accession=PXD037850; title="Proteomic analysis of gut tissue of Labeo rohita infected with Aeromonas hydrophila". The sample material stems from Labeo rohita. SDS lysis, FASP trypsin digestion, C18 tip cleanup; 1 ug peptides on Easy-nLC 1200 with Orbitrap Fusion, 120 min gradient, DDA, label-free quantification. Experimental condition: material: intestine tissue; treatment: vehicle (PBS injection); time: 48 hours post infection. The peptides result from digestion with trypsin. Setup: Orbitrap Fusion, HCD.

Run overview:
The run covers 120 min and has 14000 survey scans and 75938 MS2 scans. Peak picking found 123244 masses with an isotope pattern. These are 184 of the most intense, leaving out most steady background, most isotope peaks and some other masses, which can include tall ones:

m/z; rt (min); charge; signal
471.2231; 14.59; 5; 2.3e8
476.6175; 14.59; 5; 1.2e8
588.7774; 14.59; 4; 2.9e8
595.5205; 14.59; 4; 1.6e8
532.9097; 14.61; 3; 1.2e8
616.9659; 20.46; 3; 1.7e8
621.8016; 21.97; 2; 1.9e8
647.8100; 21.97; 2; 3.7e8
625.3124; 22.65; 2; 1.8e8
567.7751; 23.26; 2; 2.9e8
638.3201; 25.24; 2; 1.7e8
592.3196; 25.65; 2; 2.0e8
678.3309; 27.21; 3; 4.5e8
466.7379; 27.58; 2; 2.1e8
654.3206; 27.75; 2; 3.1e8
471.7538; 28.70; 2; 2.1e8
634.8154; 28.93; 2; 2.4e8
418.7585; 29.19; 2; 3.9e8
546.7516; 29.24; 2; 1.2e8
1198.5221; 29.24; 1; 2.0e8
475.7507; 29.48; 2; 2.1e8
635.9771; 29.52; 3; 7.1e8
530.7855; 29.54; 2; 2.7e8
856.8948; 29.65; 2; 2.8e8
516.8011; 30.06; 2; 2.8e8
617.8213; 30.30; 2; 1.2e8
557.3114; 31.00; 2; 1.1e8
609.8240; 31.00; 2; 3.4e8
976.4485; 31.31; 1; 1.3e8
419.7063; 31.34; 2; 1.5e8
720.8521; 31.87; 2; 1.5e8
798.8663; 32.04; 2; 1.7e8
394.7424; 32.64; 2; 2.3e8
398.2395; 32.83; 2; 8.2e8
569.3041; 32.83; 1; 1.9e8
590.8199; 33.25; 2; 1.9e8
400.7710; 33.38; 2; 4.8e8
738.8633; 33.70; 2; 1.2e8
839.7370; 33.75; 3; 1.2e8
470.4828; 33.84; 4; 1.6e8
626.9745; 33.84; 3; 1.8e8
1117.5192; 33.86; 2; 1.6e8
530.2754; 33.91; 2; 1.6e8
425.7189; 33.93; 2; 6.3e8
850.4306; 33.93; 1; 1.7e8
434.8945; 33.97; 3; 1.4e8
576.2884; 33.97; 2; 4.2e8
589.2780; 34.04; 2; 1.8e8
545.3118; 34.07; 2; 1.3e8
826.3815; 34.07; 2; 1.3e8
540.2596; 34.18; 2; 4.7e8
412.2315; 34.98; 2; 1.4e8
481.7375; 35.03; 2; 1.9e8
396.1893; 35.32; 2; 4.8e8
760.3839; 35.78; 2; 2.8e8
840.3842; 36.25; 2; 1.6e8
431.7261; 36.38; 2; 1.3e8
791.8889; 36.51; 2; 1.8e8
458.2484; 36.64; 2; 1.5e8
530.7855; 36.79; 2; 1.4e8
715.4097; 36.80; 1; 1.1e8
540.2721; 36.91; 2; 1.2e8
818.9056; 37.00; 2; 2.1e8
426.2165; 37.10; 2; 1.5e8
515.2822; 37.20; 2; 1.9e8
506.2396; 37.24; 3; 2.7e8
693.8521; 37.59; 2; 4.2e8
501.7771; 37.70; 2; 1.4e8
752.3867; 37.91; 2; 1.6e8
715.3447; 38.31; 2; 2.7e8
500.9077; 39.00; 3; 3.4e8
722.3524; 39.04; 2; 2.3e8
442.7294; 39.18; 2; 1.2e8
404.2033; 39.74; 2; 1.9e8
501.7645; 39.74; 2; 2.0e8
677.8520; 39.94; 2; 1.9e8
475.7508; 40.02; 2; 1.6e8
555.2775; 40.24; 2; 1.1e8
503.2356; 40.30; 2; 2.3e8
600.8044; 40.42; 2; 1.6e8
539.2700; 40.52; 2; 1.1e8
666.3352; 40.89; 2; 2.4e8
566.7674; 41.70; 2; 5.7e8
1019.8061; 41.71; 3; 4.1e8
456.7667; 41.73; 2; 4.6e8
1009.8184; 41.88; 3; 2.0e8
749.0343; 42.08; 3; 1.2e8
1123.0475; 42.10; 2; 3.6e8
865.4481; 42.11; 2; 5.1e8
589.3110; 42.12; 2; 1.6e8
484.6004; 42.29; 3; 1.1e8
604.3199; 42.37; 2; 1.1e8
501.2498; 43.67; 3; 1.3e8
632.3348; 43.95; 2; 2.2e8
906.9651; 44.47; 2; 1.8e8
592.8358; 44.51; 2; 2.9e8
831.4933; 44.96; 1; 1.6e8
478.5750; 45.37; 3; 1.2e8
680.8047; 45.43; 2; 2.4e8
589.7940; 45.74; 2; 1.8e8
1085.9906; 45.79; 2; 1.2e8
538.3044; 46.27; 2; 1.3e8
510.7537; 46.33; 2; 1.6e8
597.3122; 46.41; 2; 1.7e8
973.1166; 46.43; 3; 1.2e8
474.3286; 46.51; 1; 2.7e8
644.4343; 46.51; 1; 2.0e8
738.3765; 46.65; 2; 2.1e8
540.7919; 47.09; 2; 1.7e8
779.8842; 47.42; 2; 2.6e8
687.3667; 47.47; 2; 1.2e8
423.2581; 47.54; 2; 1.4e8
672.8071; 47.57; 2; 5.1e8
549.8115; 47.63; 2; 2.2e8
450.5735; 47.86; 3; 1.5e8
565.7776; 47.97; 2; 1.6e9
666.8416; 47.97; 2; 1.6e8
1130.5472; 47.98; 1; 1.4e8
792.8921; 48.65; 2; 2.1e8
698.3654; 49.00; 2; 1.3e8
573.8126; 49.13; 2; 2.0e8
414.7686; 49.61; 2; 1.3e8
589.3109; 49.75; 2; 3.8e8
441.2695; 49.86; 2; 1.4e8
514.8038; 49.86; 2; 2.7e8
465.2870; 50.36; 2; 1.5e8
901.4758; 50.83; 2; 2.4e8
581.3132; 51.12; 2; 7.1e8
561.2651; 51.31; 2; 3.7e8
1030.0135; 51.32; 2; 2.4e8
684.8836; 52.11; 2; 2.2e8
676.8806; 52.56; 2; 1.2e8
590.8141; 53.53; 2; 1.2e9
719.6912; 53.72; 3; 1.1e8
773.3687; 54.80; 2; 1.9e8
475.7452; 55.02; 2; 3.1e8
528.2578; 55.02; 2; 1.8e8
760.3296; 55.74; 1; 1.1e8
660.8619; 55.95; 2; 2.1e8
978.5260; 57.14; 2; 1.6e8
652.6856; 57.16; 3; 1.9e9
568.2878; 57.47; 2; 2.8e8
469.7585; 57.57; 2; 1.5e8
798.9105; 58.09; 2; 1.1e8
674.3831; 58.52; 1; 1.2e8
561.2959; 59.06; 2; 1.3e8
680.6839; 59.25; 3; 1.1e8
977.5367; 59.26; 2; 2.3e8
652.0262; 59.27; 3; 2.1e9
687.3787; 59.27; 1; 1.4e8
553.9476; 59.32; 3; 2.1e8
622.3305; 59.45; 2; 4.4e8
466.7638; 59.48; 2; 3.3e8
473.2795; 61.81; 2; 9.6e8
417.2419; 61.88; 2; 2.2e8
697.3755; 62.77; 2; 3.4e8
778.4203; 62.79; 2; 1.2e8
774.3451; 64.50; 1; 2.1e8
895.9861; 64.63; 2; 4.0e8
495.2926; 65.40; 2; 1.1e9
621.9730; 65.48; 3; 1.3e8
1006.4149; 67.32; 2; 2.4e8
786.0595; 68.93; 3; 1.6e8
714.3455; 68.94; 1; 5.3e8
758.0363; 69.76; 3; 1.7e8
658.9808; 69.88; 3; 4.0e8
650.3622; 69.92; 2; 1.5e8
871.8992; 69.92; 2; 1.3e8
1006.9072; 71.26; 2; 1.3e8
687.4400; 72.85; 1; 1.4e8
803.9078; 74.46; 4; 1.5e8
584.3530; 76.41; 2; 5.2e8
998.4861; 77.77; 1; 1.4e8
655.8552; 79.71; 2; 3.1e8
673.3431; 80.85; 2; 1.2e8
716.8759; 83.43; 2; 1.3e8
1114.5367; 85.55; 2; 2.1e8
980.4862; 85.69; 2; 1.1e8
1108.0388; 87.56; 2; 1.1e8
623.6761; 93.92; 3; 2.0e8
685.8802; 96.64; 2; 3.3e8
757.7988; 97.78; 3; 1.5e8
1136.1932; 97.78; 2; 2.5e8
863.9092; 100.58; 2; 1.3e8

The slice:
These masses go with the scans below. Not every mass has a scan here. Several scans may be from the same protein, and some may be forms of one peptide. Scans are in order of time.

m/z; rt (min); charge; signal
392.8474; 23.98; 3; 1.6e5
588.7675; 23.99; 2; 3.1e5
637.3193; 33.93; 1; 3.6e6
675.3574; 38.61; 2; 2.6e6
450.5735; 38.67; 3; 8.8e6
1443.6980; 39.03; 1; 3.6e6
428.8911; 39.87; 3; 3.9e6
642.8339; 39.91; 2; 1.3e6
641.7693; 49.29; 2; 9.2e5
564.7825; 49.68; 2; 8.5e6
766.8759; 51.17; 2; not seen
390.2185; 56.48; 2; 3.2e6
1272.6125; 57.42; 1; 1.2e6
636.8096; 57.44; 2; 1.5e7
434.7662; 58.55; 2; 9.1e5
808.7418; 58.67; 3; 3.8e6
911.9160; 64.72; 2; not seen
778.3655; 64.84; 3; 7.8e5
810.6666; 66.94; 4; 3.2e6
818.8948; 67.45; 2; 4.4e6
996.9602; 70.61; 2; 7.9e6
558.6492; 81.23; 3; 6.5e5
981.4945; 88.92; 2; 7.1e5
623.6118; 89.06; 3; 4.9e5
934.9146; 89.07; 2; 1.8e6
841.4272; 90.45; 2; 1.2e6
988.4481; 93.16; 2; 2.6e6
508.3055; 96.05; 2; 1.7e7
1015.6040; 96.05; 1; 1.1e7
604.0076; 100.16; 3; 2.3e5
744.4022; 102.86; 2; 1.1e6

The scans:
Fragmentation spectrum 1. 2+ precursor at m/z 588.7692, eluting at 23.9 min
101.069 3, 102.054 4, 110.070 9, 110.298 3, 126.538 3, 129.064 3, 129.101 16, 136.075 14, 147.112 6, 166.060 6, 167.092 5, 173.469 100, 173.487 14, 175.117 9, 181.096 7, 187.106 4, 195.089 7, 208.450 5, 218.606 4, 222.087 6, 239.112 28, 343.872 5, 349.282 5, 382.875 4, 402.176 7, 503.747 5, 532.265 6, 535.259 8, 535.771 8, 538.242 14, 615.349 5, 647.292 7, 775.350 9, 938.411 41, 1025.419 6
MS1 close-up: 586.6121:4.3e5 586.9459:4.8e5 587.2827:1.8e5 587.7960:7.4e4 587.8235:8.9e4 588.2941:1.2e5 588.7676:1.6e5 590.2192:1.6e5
Peak identities:
- 175.117: y1
- 532.265: y4
- 647.292: y5
- 775.350: y6
- 938.411: y7
- 538.242: y8(2+)
- 239.112: b2
- 402.176: b3
- 101.069: imm. Q
- 102.054: imm. E
- 110.070: imm. H
- 136.075: imm. Y
Possible peptides:
- THYQDDIER (confidence 0.99)

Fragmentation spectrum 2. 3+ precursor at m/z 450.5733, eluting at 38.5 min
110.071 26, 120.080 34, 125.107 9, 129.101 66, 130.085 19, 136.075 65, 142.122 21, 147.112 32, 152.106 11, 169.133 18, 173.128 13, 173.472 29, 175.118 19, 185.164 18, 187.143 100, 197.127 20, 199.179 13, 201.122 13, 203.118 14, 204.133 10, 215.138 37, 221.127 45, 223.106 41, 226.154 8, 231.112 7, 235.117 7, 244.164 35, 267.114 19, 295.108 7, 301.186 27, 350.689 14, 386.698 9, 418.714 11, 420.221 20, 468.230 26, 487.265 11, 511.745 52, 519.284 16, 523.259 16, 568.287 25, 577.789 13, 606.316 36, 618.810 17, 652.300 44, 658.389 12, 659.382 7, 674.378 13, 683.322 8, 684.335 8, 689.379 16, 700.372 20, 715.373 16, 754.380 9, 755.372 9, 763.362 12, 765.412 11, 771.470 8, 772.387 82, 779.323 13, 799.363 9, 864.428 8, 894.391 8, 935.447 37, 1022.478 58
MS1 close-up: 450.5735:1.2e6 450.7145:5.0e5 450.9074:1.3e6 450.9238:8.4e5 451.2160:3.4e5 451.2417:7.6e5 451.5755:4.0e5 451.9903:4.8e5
Peak identities:
- 147.112: y1
- 244.164: y2
- 715.373: y6
- 772.387: y7
- 386.698: y7(2+)
- 935.447: y8
- 468.230: y8(2+)
- 1022.478: y9
- 511.745: y9(2+)
- 568.287: y10(2+)
- 618.810: y11(2+)
- 215.138: b2
- 129.101: y1-H2O
- 130.085: y1-NH3
- 226.154: y2-H2O
- 754.380: y7-H2O
- 197.127: b2-H2O
- 187.143: a2
- 173.128: int. LS-CO
- 201.122: int. LS
- 136.075: imm. Y
Possible peptides:
- LTLSYGGEREPK (confidence 0.99)

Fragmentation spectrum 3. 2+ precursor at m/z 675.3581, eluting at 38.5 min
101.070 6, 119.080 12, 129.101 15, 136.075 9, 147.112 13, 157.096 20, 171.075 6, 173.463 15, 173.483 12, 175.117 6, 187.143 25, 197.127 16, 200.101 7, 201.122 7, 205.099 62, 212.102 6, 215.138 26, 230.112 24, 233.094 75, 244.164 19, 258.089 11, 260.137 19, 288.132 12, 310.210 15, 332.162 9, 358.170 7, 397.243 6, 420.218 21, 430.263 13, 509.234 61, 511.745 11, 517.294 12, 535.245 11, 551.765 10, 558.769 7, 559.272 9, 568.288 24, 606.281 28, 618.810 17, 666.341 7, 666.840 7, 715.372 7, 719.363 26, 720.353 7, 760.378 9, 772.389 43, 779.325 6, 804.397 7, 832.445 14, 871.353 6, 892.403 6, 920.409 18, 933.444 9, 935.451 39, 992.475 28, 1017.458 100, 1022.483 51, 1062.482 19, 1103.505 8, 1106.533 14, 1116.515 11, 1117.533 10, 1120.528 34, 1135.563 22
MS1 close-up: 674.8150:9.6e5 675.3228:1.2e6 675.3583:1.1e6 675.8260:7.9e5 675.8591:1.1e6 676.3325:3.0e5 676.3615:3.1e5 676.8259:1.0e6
Same neutral mass as scan 2, in a different charge state and at about the same time. Shared peaks include scan 2's y2, y6, y7, y8, y9, y9(2+), y10(2+) and y11(2+).
Peak identities:
- 147.112: y1
- 244.164: y2
- 715.372: y6
- 772.389: y7
- 935.451: y8
- 1022.483: y9
- 511.745: y9(2+)
- 1135.563: y10
- 568.288: y10(2+)
- 618.810: y11(2+)
- 215.138: b2
- 1106.533: b10
- 129.101: y1-H2O
- 197.127: b2-H2O
- 310.210: b3-H2O
- 397.243: b4-H2O
- 187.143: a2
- 666.341: p-H2O(2+)
- 666.840: p-NH3(2+)
- 136.075: imm. Y
Possible peptides:
- LTLSYGGEREPK (confidence 0.99)
Probable second peptide in the scan: TMVPC[Carbamidomethyl]QDSPSVK [z=2] - b2 233.094, b3 332.162, y4 430.263, y5 517.294, y7 760.378, y8 920.409, y9 1017.458

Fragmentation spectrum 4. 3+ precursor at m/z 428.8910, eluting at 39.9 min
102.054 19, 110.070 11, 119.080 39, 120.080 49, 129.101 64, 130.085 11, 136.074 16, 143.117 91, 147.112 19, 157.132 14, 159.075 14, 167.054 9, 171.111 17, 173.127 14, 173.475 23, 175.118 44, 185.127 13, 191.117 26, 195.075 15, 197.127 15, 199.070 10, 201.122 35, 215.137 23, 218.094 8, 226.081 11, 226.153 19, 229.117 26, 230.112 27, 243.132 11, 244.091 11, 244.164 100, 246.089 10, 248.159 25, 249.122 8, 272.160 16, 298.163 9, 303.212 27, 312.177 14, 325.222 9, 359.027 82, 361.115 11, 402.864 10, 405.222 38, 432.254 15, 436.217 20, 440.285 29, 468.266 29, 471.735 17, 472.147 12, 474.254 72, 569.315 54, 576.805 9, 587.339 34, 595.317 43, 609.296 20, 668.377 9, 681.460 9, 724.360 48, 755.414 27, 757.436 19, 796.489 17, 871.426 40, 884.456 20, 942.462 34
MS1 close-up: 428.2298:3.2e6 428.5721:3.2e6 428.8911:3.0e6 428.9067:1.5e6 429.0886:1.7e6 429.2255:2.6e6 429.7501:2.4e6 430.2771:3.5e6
Peak identities:
- 175.118: y1
- 303.212: y2
- 432.254: y3
- 595.317: y4
- 298.163: y4(2+)
- 724.360: y5
- 871.426: y6
- 436.217: y6(2+)
- 942.462: y7
- 471.735: y7(2+)
- 230.112: b2
- 102.054: imm. E
- 120.080: imm. F
- 136.074: imm. Y
Possible peptides:
- TQIAFEYEKR (confidence 0.99)
Probable second peptide in the scan: GIVEESVTGVHR [z=3] - b2 171.111, y2 312.177, y4 468.266, y5 569.315, y6 668.377, y7 755.414, y8 884.456

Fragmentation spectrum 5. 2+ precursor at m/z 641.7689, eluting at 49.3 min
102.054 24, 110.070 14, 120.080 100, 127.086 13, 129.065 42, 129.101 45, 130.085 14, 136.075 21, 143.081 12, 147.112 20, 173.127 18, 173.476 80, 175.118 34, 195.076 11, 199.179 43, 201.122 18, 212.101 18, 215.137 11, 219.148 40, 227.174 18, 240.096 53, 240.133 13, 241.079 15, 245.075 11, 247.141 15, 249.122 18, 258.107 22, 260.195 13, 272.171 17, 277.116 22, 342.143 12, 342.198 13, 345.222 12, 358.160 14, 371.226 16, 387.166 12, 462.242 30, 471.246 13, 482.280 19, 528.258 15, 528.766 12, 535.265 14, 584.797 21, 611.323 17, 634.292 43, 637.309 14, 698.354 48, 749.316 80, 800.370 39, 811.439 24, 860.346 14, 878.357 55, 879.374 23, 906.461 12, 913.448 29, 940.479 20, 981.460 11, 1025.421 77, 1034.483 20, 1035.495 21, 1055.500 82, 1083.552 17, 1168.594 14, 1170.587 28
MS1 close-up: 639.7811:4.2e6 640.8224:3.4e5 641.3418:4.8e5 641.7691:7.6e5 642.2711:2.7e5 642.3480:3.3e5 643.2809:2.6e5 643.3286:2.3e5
Peak identities:
- 175.118: y1
- 462.242: y3
- 634.292: y5
- 749.316: y6
- 878.357: y7
- 1025.421: y8
- 258.107: b2
- 860.346: y7-H2O
- 240.096: b2-H2O
- 241.079: b2-NH3
- 387.166: b3-H2O
- 102.054: a1
- 120.080: imm. F
Possible peptides:
- EQFEDGDTWR (confidence 0.99)

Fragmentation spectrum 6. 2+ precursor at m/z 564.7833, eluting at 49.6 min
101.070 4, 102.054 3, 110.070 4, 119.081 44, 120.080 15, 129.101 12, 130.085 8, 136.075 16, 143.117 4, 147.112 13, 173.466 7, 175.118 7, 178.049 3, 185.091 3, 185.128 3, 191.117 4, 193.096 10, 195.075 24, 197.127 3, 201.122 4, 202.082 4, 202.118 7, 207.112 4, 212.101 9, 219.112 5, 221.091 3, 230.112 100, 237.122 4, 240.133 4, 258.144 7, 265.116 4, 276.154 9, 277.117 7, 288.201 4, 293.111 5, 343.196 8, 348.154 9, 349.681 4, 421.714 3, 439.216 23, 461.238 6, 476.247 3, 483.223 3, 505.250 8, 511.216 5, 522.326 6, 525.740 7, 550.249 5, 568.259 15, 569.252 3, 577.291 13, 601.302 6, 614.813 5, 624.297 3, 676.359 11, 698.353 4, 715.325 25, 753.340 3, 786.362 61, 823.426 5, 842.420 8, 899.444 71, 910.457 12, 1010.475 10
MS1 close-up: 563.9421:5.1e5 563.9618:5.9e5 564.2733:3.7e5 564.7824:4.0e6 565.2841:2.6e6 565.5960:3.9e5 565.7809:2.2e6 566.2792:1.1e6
Against scan 4, this peptide measures about 156.10 Da lighter. The peaks in common include scan 4's b2. Moved by the same mass: scan 4's y2 to 147.112 (y1 here), y3 to 276.154 (y2 here), y4 to 439.216 (y3 here), y5 to 568.259 (y4 here), y6 to 715.325 (y5 here).
Peak identities:
- 147.112: y1
- 276.154: y2
- 439.216: y3
- 568.259: y4
- 715.325: y5
- 786.362: y6
- 899.444: y7
- 230.112: b2
- 343.196: b3
- 129.101: y1-H2O
- 130.085: y1-NH3
- 258.144: y2-H2O
- 550.249: y4-H2O
- 1010.475: y8-NH3
- 505.250: y8-H2O(2+)
- 212.101: b2-H2O
- 202.118: a2
- 185.128: int. IA
- 191.117: int. AF-CO
- 219.112: int. AF
- 265.116: int. EY-CO
- 277.117: int. FE
- 293.111: int. EY
- 348.154: int. AFE
- 461.238: int. IAFE
- 511.216: int. AFEY
- 101.070: imm. Q
- 102.054: imm. E
- 120.080: imm. F
- 136.075: imm. Y
Possible peptides:
- TQIAFEYEK (confidence 0.99)
Probable second peptide in the scan: GYSFVTTAER [z=2] - y1 175.118, b2 221.091, y4 476.247, y5 577.291, y6 676.359, y7 823.426, y8 910.457

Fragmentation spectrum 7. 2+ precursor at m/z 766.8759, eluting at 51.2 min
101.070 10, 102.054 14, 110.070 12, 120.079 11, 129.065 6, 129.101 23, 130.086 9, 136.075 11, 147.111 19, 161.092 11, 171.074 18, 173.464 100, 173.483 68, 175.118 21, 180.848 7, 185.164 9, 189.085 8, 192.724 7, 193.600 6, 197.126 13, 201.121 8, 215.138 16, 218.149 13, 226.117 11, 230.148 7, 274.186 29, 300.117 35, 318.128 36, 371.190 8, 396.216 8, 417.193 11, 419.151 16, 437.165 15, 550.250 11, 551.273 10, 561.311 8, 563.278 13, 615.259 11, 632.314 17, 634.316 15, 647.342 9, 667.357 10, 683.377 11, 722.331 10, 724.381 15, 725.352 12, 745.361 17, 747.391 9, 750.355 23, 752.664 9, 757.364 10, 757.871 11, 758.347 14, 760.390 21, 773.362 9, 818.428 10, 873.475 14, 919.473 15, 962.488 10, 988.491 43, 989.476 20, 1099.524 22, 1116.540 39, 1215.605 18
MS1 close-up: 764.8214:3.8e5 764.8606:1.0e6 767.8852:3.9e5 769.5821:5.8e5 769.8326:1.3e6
Peak identities:
- 147.111: y1
- 632.314: y5
- 760.390: y6
- 873.475: y7
- 988.491: y8
- 1116.540: y9
- 1215.605: y10
- 189.085: b2
- 318.128: b3
- 417.193: b4
- 773.362: b7
- 129.101: y1-H2O
- 130.086: y1-NH3
- 1099.524: y9-NH3
- 550.250: y9-NH3(2+)
- 171.074: b2-H2O
- 300.117: b3-H2O
- 161.092: a2
- 745.361: a7
- 757.871: p-H2O(2+)
- 758.347: p-NH3(2+)
- 371.190: int. LQE
- 101.070: imm. Q
- 102.054: imm. E
Possible peptides:
- TSEVQDLQEEVQK (confidence 0.99)

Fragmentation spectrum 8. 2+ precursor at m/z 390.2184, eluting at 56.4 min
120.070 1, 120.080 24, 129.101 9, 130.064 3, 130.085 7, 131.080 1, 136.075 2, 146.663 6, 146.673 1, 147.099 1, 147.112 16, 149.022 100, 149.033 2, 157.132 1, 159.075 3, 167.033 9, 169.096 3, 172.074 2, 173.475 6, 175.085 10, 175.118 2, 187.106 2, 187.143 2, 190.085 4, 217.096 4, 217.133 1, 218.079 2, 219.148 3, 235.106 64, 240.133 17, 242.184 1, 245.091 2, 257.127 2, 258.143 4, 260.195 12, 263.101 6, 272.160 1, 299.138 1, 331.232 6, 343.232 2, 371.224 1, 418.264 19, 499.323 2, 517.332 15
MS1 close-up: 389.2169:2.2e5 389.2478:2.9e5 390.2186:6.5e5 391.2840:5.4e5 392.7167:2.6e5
Peak identities:
- 147.112: y1
- 260.195: y2
- 331.232: y3
- 418.264: y4
- 517.332: y5
- 263.101: b2
- 129.101: y1-H2O
- 130.085: y1-NH3
- 242.184: y2-H2O
- 499.323: y5-H2O
- 245.091: b2-H2O
- 235.106: a2
- 131.080: int. SA-CO
- 159.075: int. SA
- 169.096: int. VS-H2O
- 187.106: int. VS
- 240.133: int. VSA-H2O
- 258.143: int. VSA
- 272.160: int. SAL
- 371.224: int. VSAL
- 120.080: imm. F
Possible peptides:
- DFVSALK (confidence 0.90)

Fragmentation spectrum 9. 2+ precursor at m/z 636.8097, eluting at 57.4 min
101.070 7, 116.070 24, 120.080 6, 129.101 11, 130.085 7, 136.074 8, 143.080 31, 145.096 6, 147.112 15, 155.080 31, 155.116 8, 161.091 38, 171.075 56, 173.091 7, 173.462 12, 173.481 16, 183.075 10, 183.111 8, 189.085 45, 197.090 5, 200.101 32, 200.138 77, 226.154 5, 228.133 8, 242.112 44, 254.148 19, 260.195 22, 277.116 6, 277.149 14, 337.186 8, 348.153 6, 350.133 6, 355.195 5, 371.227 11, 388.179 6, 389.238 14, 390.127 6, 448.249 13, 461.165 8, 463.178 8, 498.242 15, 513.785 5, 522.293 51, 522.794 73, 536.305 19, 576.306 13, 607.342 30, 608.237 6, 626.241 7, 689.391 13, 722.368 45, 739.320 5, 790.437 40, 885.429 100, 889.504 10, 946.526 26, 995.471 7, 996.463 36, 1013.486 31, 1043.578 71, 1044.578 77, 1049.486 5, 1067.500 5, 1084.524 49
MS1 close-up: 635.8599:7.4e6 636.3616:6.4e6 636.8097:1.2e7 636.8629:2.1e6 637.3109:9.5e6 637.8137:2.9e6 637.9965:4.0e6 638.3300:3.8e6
Peak identities:
- 147.112: y1
- 260.195: y2
- 389.238: y3
- 536.305: y4
- 607.342: y5
- 722.368: y6
- 885.429: y7
- 1013.486: y8
- 1084.524: y9
- 189.085: b2
- 388.179: b4
- 129.101: y1-H2O
- 130.085: y1-NH3
- 371.227: y3-H2O
- 995.471: y8-H2O
- 996.463: y8-NH3
- 498.242: y8-H2O(2+)
- 1067.500: y9-NH3
- 171.075: b2-H2O
- 242.112: b3-H2O
- 161.091: a2
- 145.096: int. TA-CO
- 155.080: int. TA-H2O
- 173.091: int. TA
- 200.101: int. AQ
- 277.116: int. FE
- 348.153: int. AFE
- 350.133: int. YDA
- 463.178: int. DAFE
- 101.070: imm. Q
- 120.080: imm. F
- 136.074: imm. Y
Possible peptides:
- STAQYDAFELK (confidence 0.99)
Probable second peptide in the scan: NIPGVTLQSVSR [z=2] - b2 228.133, y4 448.249, y5 576.306, y6 689.391, y7 790.437, y8 889.504, y9 946.526, y10 1043.578

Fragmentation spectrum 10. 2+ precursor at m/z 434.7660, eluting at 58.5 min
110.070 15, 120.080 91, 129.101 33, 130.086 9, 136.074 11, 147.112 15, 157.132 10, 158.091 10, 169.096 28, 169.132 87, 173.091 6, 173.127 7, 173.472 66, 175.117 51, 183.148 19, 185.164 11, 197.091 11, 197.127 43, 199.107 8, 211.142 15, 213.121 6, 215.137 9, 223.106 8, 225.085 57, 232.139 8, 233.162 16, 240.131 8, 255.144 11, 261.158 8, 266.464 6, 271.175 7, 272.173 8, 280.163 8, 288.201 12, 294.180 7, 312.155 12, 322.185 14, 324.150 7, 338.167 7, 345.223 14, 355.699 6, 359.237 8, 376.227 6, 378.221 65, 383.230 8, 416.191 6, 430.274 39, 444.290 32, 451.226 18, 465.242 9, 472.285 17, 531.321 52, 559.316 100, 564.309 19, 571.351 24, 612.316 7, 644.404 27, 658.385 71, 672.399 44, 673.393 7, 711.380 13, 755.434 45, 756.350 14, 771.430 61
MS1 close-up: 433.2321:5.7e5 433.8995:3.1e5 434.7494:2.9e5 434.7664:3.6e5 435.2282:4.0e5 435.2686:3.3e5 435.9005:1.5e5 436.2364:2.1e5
Peak identities:
- 175.117: y1
- 232.139: y2
- 345.223: y3
- 444.290: y4
- 559.316: y5
- 280.163: y5(2+)
- 658.385: y6
- 755.434: y7
- 378.221: y7(2+)
- 211.142: b2
- 158.091: y1-NH3
- 183.148: a2
- 312.155: int. PVD
Possible peptides:
- LPVDVLGR (confidence 0.99)

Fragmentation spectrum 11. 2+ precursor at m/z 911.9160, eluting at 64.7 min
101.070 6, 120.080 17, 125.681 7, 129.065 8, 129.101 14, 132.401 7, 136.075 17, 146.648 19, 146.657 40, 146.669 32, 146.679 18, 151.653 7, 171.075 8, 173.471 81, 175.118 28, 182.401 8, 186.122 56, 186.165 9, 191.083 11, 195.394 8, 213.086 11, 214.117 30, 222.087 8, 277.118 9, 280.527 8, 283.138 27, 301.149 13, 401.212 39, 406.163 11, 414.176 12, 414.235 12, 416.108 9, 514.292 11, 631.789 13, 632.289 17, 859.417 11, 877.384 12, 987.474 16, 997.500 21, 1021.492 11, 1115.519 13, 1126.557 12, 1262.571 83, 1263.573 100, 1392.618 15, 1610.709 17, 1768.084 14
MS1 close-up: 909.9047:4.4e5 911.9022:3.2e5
Peak identities:
- 175.118: y1
- 186.122: b2
- 632.289: b5
- 877.384: b7
- 1263.573: b11
- 1392.618: b12
- 101.070: imm. Q
Possible peptides:
- KGMEWNMVSAEEQQR (confidence 0.90)

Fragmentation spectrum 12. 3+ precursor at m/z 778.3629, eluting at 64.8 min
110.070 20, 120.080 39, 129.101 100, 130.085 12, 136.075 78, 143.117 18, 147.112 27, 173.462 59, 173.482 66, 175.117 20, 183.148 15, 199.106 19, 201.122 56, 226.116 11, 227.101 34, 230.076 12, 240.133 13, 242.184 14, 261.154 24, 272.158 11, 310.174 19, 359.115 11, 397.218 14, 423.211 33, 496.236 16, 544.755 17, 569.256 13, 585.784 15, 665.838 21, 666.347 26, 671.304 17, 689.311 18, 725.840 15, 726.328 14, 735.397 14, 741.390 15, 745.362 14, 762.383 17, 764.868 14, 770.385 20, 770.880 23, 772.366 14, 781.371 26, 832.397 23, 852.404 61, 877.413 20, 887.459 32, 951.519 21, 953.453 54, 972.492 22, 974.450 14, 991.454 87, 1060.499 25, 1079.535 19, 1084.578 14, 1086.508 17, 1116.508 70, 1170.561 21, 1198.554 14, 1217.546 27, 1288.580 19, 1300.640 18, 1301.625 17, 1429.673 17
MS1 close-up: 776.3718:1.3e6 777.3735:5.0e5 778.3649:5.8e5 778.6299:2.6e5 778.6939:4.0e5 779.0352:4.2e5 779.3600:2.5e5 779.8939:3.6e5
Peak identities:
- 147.112: y1
- 310.174: y2
- 666.347: y5
- 781.371: y6
- 852.404: y7
- 953.453: y8
- 1116.508: y9
- 423.211: b3
- 762.383: b6
- 877.413: b7
- 991.454: b8
- 496.236: b8(2+)
- 544.755: b9(2+)
- 1217.546: b10
- 129.101: y1-H2O
- 130.085: y1-NH3
- 772.366: p-H2O(3+)
- 359.115: int. DNE
- 569.256: int. PEIDN
- 110.070: imm. H
- 136.075: imm. Y
Possible peptides:
- WVHPEIDNPEYTADNEIYK (confidence 0.99)

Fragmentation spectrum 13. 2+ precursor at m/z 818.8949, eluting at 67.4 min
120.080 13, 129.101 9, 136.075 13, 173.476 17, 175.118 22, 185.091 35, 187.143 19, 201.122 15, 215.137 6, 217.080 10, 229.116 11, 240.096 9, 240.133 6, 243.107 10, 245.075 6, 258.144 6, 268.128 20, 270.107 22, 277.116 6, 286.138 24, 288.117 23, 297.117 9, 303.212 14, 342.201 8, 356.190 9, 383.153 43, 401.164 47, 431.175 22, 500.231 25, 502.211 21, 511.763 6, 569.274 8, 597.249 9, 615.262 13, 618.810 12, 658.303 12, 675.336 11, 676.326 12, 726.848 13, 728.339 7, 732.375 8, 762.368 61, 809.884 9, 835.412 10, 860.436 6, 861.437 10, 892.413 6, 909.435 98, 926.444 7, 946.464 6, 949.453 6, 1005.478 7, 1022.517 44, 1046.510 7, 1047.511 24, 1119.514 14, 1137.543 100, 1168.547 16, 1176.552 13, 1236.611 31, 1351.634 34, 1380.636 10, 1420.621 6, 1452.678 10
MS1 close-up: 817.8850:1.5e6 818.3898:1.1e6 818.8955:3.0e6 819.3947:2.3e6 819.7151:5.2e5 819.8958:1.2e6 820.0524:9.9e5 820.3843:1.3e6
Peak identities:
- 175.118: y1
- 303.212: y2
- 675.336: y5
- 762.368: y6
- 909.435: y7
- 1022.517: y8
- 511.763: y8(2+)
- 1137.543: y9
- 569.274: y9(2+)
- 1236.611: y10
- 618.810: y10(2+)
- 1351.634: y11
- 676.326: y11(2+)
- 1452.678: y12
- 726.848: y12(2+)
- 185.091: b2
- 286.138: b3
- 401.164: b4
- 500.231: b5
- 615.262: b6
- 728.339: b7
- 892.413: y7-NH3
- 268.128: b3-H2O
- 383.153: b4-H2O
- 597.249: b6-H2O
- 258.144: a3
- 809.884: p-H2O(2+)
- 201.122: int. DI-CO
- 217.080: int. TD
- 229.116: int. DI
- 270.107: int. ATD-H2O
- 288.117: int. ATD
- 431.175: int. TDVD
- 120.080: imm. F
Possible peptides:
- [Acetyl]-AATDVDIFSNEEKR (confidence 0.99)
Probable second peptide in the scan: GAWVHPEIDNPEYNPDAEIYK [z=3] - y7 835.412, y8 949.453, b9 1005.478, b10 1119.514

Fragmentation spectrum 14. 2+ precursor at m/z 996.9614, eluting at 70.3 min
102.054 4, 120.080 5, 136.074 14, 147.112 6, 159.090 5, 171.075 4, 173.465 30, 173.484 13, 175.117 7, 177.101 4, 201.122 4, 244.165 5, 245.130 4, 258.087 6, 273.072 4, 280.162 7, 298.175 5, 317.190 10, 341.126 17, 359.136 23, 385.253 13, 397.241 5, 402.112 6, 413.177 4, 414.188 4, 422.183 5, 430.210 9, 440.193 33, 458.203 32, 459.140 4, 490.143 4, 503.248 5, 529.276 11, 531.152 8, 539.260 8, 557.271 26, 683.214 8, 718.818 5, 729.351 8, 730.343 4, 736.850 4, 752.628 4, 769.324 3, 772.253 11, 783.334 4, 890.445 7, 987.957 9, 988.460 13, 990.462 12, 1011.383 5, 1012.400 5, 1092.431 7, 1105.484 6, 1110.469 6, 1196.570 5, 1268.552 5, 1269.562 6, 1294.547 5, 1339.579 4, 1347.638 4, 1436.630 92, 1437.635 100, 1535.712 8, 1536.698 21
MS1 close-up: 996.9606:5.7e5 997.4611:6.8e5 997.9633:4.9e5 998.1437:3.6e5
Peak identities:
- 175.117: y1
- 317.190: y3
- 503.248: y5
- 729.351: y7
- 990.462: y9
- 1105.484: y10
- 1268.552: y11
- 1339.579: y12
- 1436.630: y13
- 718.818: y13(2+)
- 1535.712: y14
- 258.087: b2
- 359.136: b3
- 458.203: b4
- 557.271: b5
- 341.126: b3-H2O
- 440.193: b4-H2O
- 539.260: b5-H2O
- 430.210: a4
- 529.276: a5
- 987.957: p-H2O(2+)
- 201.122: int. TV
- 280.162: int. PTV-H2O
- 298.175: int. PTV
- 397.241: int. PTVV
- 102.054: imm. E
- 120.080: imm. F
- 136.074: imm. Y
- 988.460: p-H2O(2+) isotope
- 1269.562: y11 isotope
- 1437.635: y13 isotope
Possible peptides:
- C[Carbamidomethyl]PTVVPAYDFNPEADAAR (confidence 0.99)

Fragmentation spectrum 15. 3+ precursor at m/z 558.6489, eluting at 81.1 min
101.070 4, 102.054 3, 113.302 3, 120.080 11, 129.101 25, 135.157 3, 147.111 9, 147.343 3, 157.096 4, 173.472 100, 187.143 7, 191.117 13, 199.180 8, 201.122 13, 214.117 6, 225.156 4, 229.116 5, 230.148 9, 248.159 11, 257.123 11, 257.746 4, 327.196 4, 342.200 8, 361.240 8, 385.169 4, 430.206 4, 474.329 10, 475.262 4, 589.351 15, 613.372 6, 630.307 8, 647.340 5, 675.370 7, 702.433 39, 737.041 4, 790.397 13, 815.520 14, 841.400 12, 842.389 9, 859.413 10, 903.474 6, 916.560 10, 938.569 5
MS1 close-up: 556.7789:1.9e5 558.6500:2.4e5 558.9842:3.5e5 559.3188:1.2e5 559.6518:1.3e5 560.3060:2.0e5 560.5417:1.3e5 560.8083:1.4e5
Peak identities:
- 147.111: y1
- 248.159: y2
- 361.240: y3
- 474.329: y4
- 589.351: y5
- 702.433: y6
- 815.520: y7
- 916.560: y8
- 230.148: b2
- 630.307: b6
- 859.413: b8
- 430.206: b8(2+)
- 129.101: y1-H2O
- 841.400: b8-H2O
- 842.389: b8-NH3
- 342.200: int. IID
- 101.070: imm. Q
- 102.054: imm. E
Possible peptides:
- TKGVDEQTIIDILTK (confidence 0.99)

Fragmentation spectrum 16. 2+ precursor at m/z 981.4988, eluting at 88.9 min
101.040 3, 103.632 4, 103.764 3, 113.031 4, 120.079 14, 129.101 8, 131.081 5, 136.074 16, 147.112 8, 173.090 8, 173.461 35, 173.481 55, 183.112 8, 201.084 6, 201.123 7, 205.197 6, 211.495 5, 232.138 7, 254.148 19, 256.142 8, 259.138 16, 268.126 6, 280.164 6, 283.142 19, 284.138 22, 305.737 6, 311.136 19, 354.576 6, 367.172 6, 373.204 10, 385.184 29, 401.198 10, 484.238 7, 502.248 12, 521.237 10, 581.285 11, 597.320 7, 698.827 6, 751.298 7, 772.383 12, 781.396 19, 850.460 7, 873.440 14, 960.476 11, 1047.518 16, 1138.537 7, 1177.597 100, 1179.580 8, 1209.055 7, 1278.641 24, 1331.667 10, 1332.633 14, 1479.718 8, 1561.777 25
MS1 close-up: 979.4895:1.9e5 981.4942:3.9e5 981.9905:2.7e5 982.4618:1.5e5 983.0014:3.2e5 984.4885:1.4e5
Peak identities:
- 147.112: y1
- 581.285: y5
- 850.460: y8
- 1177.597: y11
- 1278.641: y12
- 1561.777: y14
- 781.396: y14(2+)
- 201.123: b2
- 401.198: b4
- 129.101: y1-H2O
- 772.383: y14-H2O(2+)
- 183.112: b2-H2O
- 254.148: b3-H2O
- 373.204: a4
- 367.172: int. PWT-H2O
- 385.184: int. PWT
- 597.320: int. PETGLV
- 120.079: imm. F
Possible peptides:
- LSAEPWTPETGLVTDAFK (confidence 0.90)

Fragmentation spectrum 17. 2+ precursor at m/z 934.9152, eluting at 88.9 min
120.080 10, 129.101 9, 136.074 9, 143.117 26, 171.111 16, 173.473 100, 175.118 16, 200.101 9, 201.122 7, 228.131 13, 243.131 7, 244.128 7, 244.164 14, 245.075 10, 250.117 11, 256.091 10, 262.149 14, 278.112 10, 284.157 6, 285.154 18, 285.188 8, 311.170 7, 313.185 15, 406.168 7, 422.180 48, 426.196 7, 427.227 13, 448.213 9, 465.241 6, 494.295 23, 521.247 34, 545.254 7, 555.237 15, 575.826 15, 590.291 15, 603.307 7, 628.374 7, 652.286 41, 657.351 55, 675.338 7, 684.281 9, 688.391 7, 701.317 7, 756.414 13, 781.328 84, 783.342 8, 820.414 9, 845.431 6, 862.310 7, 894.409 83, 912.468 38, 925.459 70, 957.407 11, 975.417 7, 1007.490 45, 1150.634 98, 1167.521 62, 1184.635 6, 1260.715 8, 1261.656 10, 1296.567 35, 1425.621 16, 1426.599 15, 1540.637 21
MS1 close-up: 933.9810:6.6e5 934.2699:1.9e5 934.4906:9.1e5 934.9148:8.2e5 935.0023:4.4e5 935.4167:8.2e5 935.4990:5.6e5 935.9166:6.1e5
Peak identities:
- 175.118: y1
- 262.149: y2
- 422.180: y3
- 521.247: y4
- 652.286: y5
- 781.328: y6
- 894.409: y7
- 1007.490: y8
- 1167.521: y9
- 1296.567: y10
- 1425.621: y11
- 1540.637: y12
- 171.111: b2
- 228.131: b3
- 862.310: b8
- 311.170: b4-H2O
- 426.196: b5-H2O
- 555.237: b6-H2O
- 684.281: b7-H2O
- 143.117: a2
- 243.131: int. IE
- 245.075: int. DE
Possible peptides:
- GLGTDEEC[Carbamidomethyl]LIEMVC[Carbamidomethyl]SR (confidence 0.99)

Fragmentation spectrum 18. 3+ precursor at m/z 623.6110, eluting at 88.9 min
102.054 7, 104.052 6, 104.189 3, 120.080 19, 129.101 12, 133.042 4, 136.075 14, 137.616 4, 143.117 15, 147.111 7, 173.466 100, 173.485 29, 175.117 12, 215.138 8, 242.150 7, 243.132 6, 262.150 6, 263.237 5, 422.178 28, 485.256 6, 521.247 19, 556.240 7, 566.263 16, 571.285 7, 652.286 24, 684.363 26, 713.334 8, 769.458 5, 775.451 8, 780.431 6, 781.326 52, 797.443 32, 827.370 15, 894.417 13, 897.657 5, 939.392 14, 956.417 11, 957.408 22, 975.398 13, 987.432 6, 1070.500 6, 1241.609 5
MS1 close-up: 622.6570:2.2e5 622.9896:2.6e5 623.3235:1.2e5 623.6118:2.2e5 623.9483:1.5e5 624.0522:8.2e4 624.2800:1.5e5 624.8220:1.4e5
Same neutral mass as scan 17, at another charge and at about the same time. The peaks in common include scan 17's y1, y2, y3, y4, y5, y6 and y7.
Peak identities:
- 175.117: y1
- 262.150: y2
- 422.178: y3
- 521.247: y4
- 652.286: y5
- 781.326: y6
- 894.417: y7
- 975.398: b9
- 143.117: a2
- 102.054: imm. E
- 104.052: imm. M
- 133.042: imm. C(cam)
Possible peptides:
- GLGTDEEC[Carbamidomethyl]LIEMVC[Carbamidomethyl]SR (confidence 0.90)

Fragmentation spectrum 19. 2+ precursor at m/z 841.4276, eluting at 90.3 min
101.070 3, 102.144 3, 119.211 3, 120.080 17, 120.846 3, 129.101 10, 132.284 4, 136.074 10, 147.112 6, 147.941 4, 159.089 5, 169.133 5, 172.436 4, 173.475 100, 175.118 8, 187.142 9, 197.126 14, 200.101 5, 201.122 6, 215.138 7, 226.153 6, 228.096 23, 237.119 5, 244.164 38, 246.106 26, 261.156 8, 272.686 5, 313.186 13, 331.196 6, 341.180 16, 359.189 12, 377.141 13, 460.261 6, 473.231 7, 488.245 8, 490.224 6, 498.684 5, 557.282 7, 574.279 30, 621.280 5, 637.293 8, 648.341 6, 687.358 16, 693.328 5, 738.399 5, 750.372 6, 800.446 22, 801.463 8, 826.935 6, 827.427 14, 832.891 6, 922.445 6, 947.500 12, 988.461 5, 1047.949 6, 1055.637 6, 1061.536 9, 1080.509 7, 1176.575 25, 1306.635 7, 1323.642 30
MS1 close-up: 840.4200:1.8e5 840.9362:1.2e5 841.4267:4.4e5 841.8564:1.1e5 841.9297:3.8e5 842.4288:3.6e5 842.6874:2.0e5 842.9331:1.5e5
Peak identities:
- 147.112: y1
- 244.164: y2
- 473.231: y4
- 574.279: y5
- 687.358: y6
- 800.446: y7
- 947.500: y8
- 1176.575: y10
- 246.106: b3
- 359.189: b4
- 621.280: b6
- 1323.642: b12
- 129.101: y1-H2O
- 226.153: y2-H2O
- 228.096: b3-H2O
- 341.180: b4-H2O
- 488.245: b5-H2O
- 1306.635: b12-NH3
- 331.196: a4
- 187.142: int. TI-CO
- 197.126: int. TI-H2O
- 215.138: int. TI
- 261.156: int. IF
- 377.141: int. FDN
- 490.224: int. IFDN
- 120.080: imm. F
Possible peptides:
- SGTIFDNFLITNDPK (confidence 0.99)

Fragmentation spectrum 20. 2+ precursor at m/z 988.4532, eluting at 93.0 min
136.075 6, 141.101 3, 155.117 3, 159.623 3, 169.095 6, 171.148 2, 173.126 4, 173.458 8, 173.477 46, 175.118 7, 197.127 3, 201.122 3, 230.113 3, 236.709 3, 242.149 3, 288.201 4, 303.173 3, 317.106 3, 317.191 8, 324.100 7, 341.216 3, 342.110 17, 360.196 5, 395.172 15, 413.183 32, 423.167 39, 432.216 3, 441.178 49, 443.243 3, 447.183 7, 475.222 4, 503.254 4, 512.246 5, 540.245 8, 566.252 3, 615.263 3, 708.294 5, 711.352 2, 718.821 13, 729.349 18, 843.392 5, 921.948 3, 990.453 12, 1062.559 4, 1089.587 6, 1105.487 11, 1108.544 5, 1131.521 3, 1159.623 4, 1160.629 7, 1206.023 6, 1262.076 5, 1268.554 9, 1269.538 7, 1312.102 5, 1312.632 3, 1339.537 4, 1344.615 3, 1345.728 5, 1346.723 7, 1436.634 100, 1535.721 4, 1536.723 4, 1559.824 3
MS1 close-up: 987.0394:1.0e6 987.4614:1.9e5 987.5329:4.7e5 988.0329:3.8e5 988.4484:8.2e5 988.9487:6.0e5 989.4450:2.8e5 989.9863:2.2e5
Peak identities:
- 175.118: y1
- 317.191: y3
- 432.216: y4
- 503.254: y5
- 729.349: y7
- 843.392: y8
- 990.453: y9
- 1105.487: y10
- 1268.554: y11
- 1436.634: y13
- 718.821: y13(2+)
- 342.110: b3
- 441.178: b4
- 540.245: b5
- 615.263: y6-NH3
- 324.100: b3-H2O
- 423.167: b4-H2O
- 413.183: a4
- 141.101: int. PA-CO
- 169.095: int. PA
- 173.126: int. TV-CO
- 197.127: int. VP
- 201.122: int. TV
- 447.183: int. PAYD
- 708.294: int. PAYDFN
- 136.075: imm. Y
Possible peptides:
- C[Pyro-carbamidomethyl]PTVVPAYDFNPEADAAR (confidence 0.40)

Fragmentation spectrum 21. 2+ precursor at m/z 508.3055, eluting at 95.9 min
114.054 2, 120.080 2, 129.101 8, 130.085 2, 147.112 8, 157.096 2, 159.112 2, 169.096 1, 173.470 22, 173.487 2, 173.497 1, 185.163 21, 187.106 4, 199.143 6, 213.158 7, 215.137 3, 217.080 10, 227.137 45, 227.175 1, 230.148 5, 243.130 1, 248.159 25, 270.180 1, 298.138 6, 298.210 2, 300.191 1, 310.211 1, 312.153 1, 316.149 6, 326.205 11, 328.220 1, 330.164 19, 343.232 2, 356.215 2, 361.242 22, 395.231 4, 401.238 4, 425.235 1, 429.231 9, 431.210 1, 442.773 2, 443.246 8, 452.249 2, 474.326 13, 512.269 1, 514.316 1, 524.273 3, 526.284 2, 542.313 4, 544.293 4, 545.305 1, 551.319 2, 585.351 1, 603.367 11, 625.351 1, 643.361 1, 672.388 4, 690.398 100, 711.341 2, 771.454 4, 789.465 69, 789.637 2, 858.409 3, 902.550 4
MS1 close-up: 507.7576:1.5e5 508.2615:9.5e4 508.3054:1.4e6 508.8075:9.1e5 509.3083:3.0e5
Peak identities:
- 147.112: y1
- 248.159: y2
- 361.242: y3
- 474.326: y4
- 603.367: y5
- 690.398: y6
- 789.465: y7
- 902.550: y8
- 114.054: b1
- 227.137: b2
- 326.205: b3
- 129.101: y1-H2O
- 130.085: y1-NH3
- 230.148: y2-H2O
- 343.232: y3-H2O
- 585.351: y5-H2O
- 672.388: y6-H2O
- 771.454: y7-H2O
- 442.773: y8-H2O(2+)
- 395.231: b4-H2O
- 524.273: b5-H2O
- 199.143: a2
- 298.210: a3
- 159.112: int. VS-CO
- 169.096: int. VS-H2O
- 185.163: int. IV-CO
- 187.106: int. VS
- 213.158: int. IV
- 215.137: int. LT
- 217.080: int. SE
- 227.175: int. IL
- 298.138: int. VSE-H2O
- 300.191: int. IVS
- 310.211: int. ILT-H2O
- 312.153: int. SEI-H2O
- 316.149: int. VSE
- 328.220: int. ILT
- 330.164: int. SEI
- 356.215: int. EIL
- 429.231: int. IVSE
- 443.246: int. SEIL
Possible peptides:
- [Acetyl]-AIVSEILTK (confidence 0.99)

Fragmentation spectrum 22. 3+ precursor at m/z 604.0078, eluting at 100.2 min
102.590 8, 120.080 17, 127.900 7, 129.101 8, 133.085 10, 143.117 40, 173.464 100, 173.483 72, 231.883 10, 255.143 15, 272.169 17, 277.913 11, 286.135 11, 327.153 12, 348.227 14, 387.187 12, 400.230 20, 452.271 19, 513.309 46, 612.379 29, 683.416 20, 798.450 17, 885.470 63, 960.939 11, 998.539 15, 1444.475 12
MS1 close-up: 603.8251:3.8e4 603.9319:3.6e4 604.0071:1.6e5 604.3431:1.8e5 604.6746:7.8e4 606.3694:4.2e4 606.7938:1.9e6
Peak identities:
- 272.169: y2
- 400.230: y3
- 513.309: y4
- 612.379: y5
- 683.416: y6
- 798.450: y7
- 885.470: y8
- 998.539: y9
- 286.135: b3
- 387.187: b4
- 255.143: y2-NH3
- 143.117: a2
Possible peptides:
- GLDTVVNLLSDAVLQPR (confidence 0.99)

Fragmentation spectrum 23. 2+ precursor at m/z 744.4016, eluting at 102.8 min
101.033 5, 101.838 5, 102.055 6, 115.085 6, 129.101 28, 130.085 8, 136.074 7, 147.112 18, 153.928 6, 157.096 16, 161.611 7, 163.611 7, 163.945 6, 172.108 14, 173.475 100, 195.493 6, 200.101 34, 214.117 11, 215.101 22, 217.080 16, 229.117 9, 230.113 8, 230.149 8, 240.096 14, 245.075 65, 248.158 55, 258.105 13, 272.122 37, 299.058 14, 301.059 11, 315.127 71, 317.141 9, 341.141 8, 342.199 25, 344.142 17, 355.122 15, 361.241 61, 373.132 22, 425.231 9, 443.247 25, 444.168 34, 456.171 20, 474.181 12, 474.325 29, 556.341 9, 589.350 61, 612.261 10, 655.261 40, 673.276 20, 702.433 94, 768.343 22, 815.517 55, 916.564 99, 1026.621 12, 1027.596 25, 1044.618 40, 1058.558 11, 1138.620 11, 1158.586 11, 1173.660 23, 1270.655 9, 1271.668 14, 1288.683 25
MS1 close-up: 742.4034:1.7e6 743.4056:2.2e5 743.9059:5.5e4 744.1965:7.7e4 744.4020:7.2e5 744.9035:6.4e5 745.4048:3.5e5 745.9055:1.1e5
Relative to scan 15, this peptide measures about 186.14 Da lighter. Shared peaks include that scan's y1, y2, y3, y4, y5, y6, y7 and y8. Moved by the same mass: that scan's b6 to 444.168 (b4 here), b8 to 673.276 (b6 here).
Peak identities:
- 147.112: y1
- 248.158: y2
- 361.241: y3
- 474.325: y4
- 589.350: y5
- 702.433: y6
- 815.517: y7
- 916.564: y8
- 1044.618: y9
- 1173.660: y10
- 1288.683: y11
- 101.033: b1
- 200.101: b2
- 315.127: b3
- 444.168: b4
- 673.276: b6
- 129.101: y1-H2O
- 130.085: y1-NH3
- 230.149: y2-H2O
- 1027.596: y9-NH3
- 1271.668: y11-NH3
- 655.261: b6-H2O
- 768.343: b7-H2O
- 172.108: a2
- 215.101: int. VD
- 217.080: int. DE-CO
- 229.117: int. ID
- 230.113: int. QT
- 240.096: int. EQ-H2O
- 245.075: int. DE
- 258.105: int. EQ
- 342.199: int. IID
- 344.142: int. VDE
- 355.122: int. DEQ-H2O
- 373.132: int. DEQ
- 443.247: int. TIID
- 474.181: int. DEQT
- 102.055: imm. E
Possible peptides:
- [Carbamyl]-GVDEQTIIDILTK (confidence 0.90)

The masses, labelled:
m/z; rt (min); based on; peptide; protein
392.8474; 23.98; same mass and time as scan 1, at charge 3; THYQDDIER; long-chain-fatty-acid--CoA ligase (A0A498MSV3)
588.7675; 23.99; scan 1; THYQDDIER; long-chain-fatty-acid--CoA ligase (A0A498MSV3)
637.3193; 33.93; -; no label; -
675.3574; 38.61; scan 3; LTLSYGGEREPK; Annexin (A0A498L6W7)
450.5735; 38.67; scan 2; LTLSYGGEREPK; Annexin (A0A498L6W7)
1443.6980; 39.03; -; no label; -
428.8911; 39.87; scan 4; TQIAFEYEKR; Annexin (A0A498L6W7)
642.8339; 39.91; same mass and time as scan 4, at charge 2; TQIAFEYEKR; Annexin (A0A498L6W7)
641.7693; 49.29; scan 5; EQFEDGDTWR; Calreticulin (A0A498NRY0)
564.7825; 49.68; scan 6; TQIAFEYEK; Annexin (A0A498L6W7)
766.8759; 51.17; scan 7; TSEVQDLQEEVQK; Calreticulin (A0A498NRY0)
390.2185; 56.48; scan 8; DFVSALK; Annexin (A0A498L6W7)
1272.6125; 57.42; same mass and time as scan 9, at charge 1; STAQYDAFELK; Annexin (A0A498L6W7)
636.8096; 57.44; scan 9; STAQYDAFELK; Annexin (A0A498L6W7)
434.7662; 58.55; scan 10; LPVDVLGR; Calreticulin (A0A498NRY0)
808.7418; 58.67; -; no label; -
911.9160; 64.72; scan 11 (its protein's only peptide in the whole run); KGMEWNMVSAEEQQR; Calpain-9 (A0ABQ8M0N7) (rests on one peptide)
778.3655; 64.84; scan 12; WVHPEIDNPEYTADNEIYK; Calreticulin (A0A498NRY0)
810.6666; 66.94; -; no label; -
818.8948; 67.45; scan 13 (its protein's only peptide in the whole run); [Acetyl]-AATDVDIFSNEEKR; Septin (A0A498NA31) (rests on one peptide)
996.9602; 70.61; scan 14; C[Carbamidomethyl]PTVVPAYDFNPEADAAR; Annexin (A0A498L6W7)
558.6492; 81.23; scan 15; TKGVDEQTIIDILTK; Annexin (A0A498L6W7)
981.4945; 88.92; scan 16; LSAEPWTPETGLVTDAFK; long-chain-fatty-acid--CoA ligase (A0A498MSV3)
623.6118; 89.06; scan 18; GLGTDEEC[Carbamidomethyl]LIEMVC[Carbamidomethyl]SR; Annexin (A0A498L6W7)
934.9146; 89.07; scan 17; GLGTDEEC[Carbamidomethyl]LIEMVC[Carbamidomethyl]SR; Annexin (A0A498L6W7)
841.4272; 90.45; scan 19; SGTIFDNFLITNDPK; Calreticulin (A0A498NRY0)
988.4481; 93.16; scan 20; C[Pyro-carbamidomethyl]PTVVPAYDFNPEADAAR (only a guess); Annexin (A0A498L6W7), if the peptide is right
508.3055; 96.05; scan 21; [Acetyl]-AIVSEILTK; Annexin (A0A498L6W7)
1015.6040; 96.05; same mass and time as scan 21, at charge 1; [Acetyl]-AIVSEILTK; Annexin (A0A498L6W7)
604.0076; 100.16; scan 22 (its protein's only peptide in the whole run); GLDTVVNLLSDAVLQPR; Mitochondrial-processing peptidase subunit alpha (A0A498N1I4) (rests on one peptide)
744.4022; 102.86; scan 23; [Carbamyl]-GVDEQTIIDILTK; Annexin (A0A498L6W7)

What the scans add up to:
- Scans 1 and 16: 2 peptides of long-chain-fatty-acid--CoA ligase (ROHU_023168, A0A498MSV3). These scans cover residues 704-721 and 729-737 of its 742 residues.
- Scans 2, 3, 4, 6, 8, 9, 14, 15, 17, 18, 21 and 23: 10 peptides of Annexin (ROHU_034122, A0A498L6W7). These scans cover residues 2-40, 47-61, 68-77, 81-87, 104-114 and 119-134 of its 338 residues. Scan 20 may belong here too.
- Scans 5, 7, 10, 12 and 19: 5 peptides of Calreticulin (ROHU_014921, A0A498NRY0). These scans cover residues 26-35, 290-308, 324-338, 468-475 and 711-723 of its 1883 residues.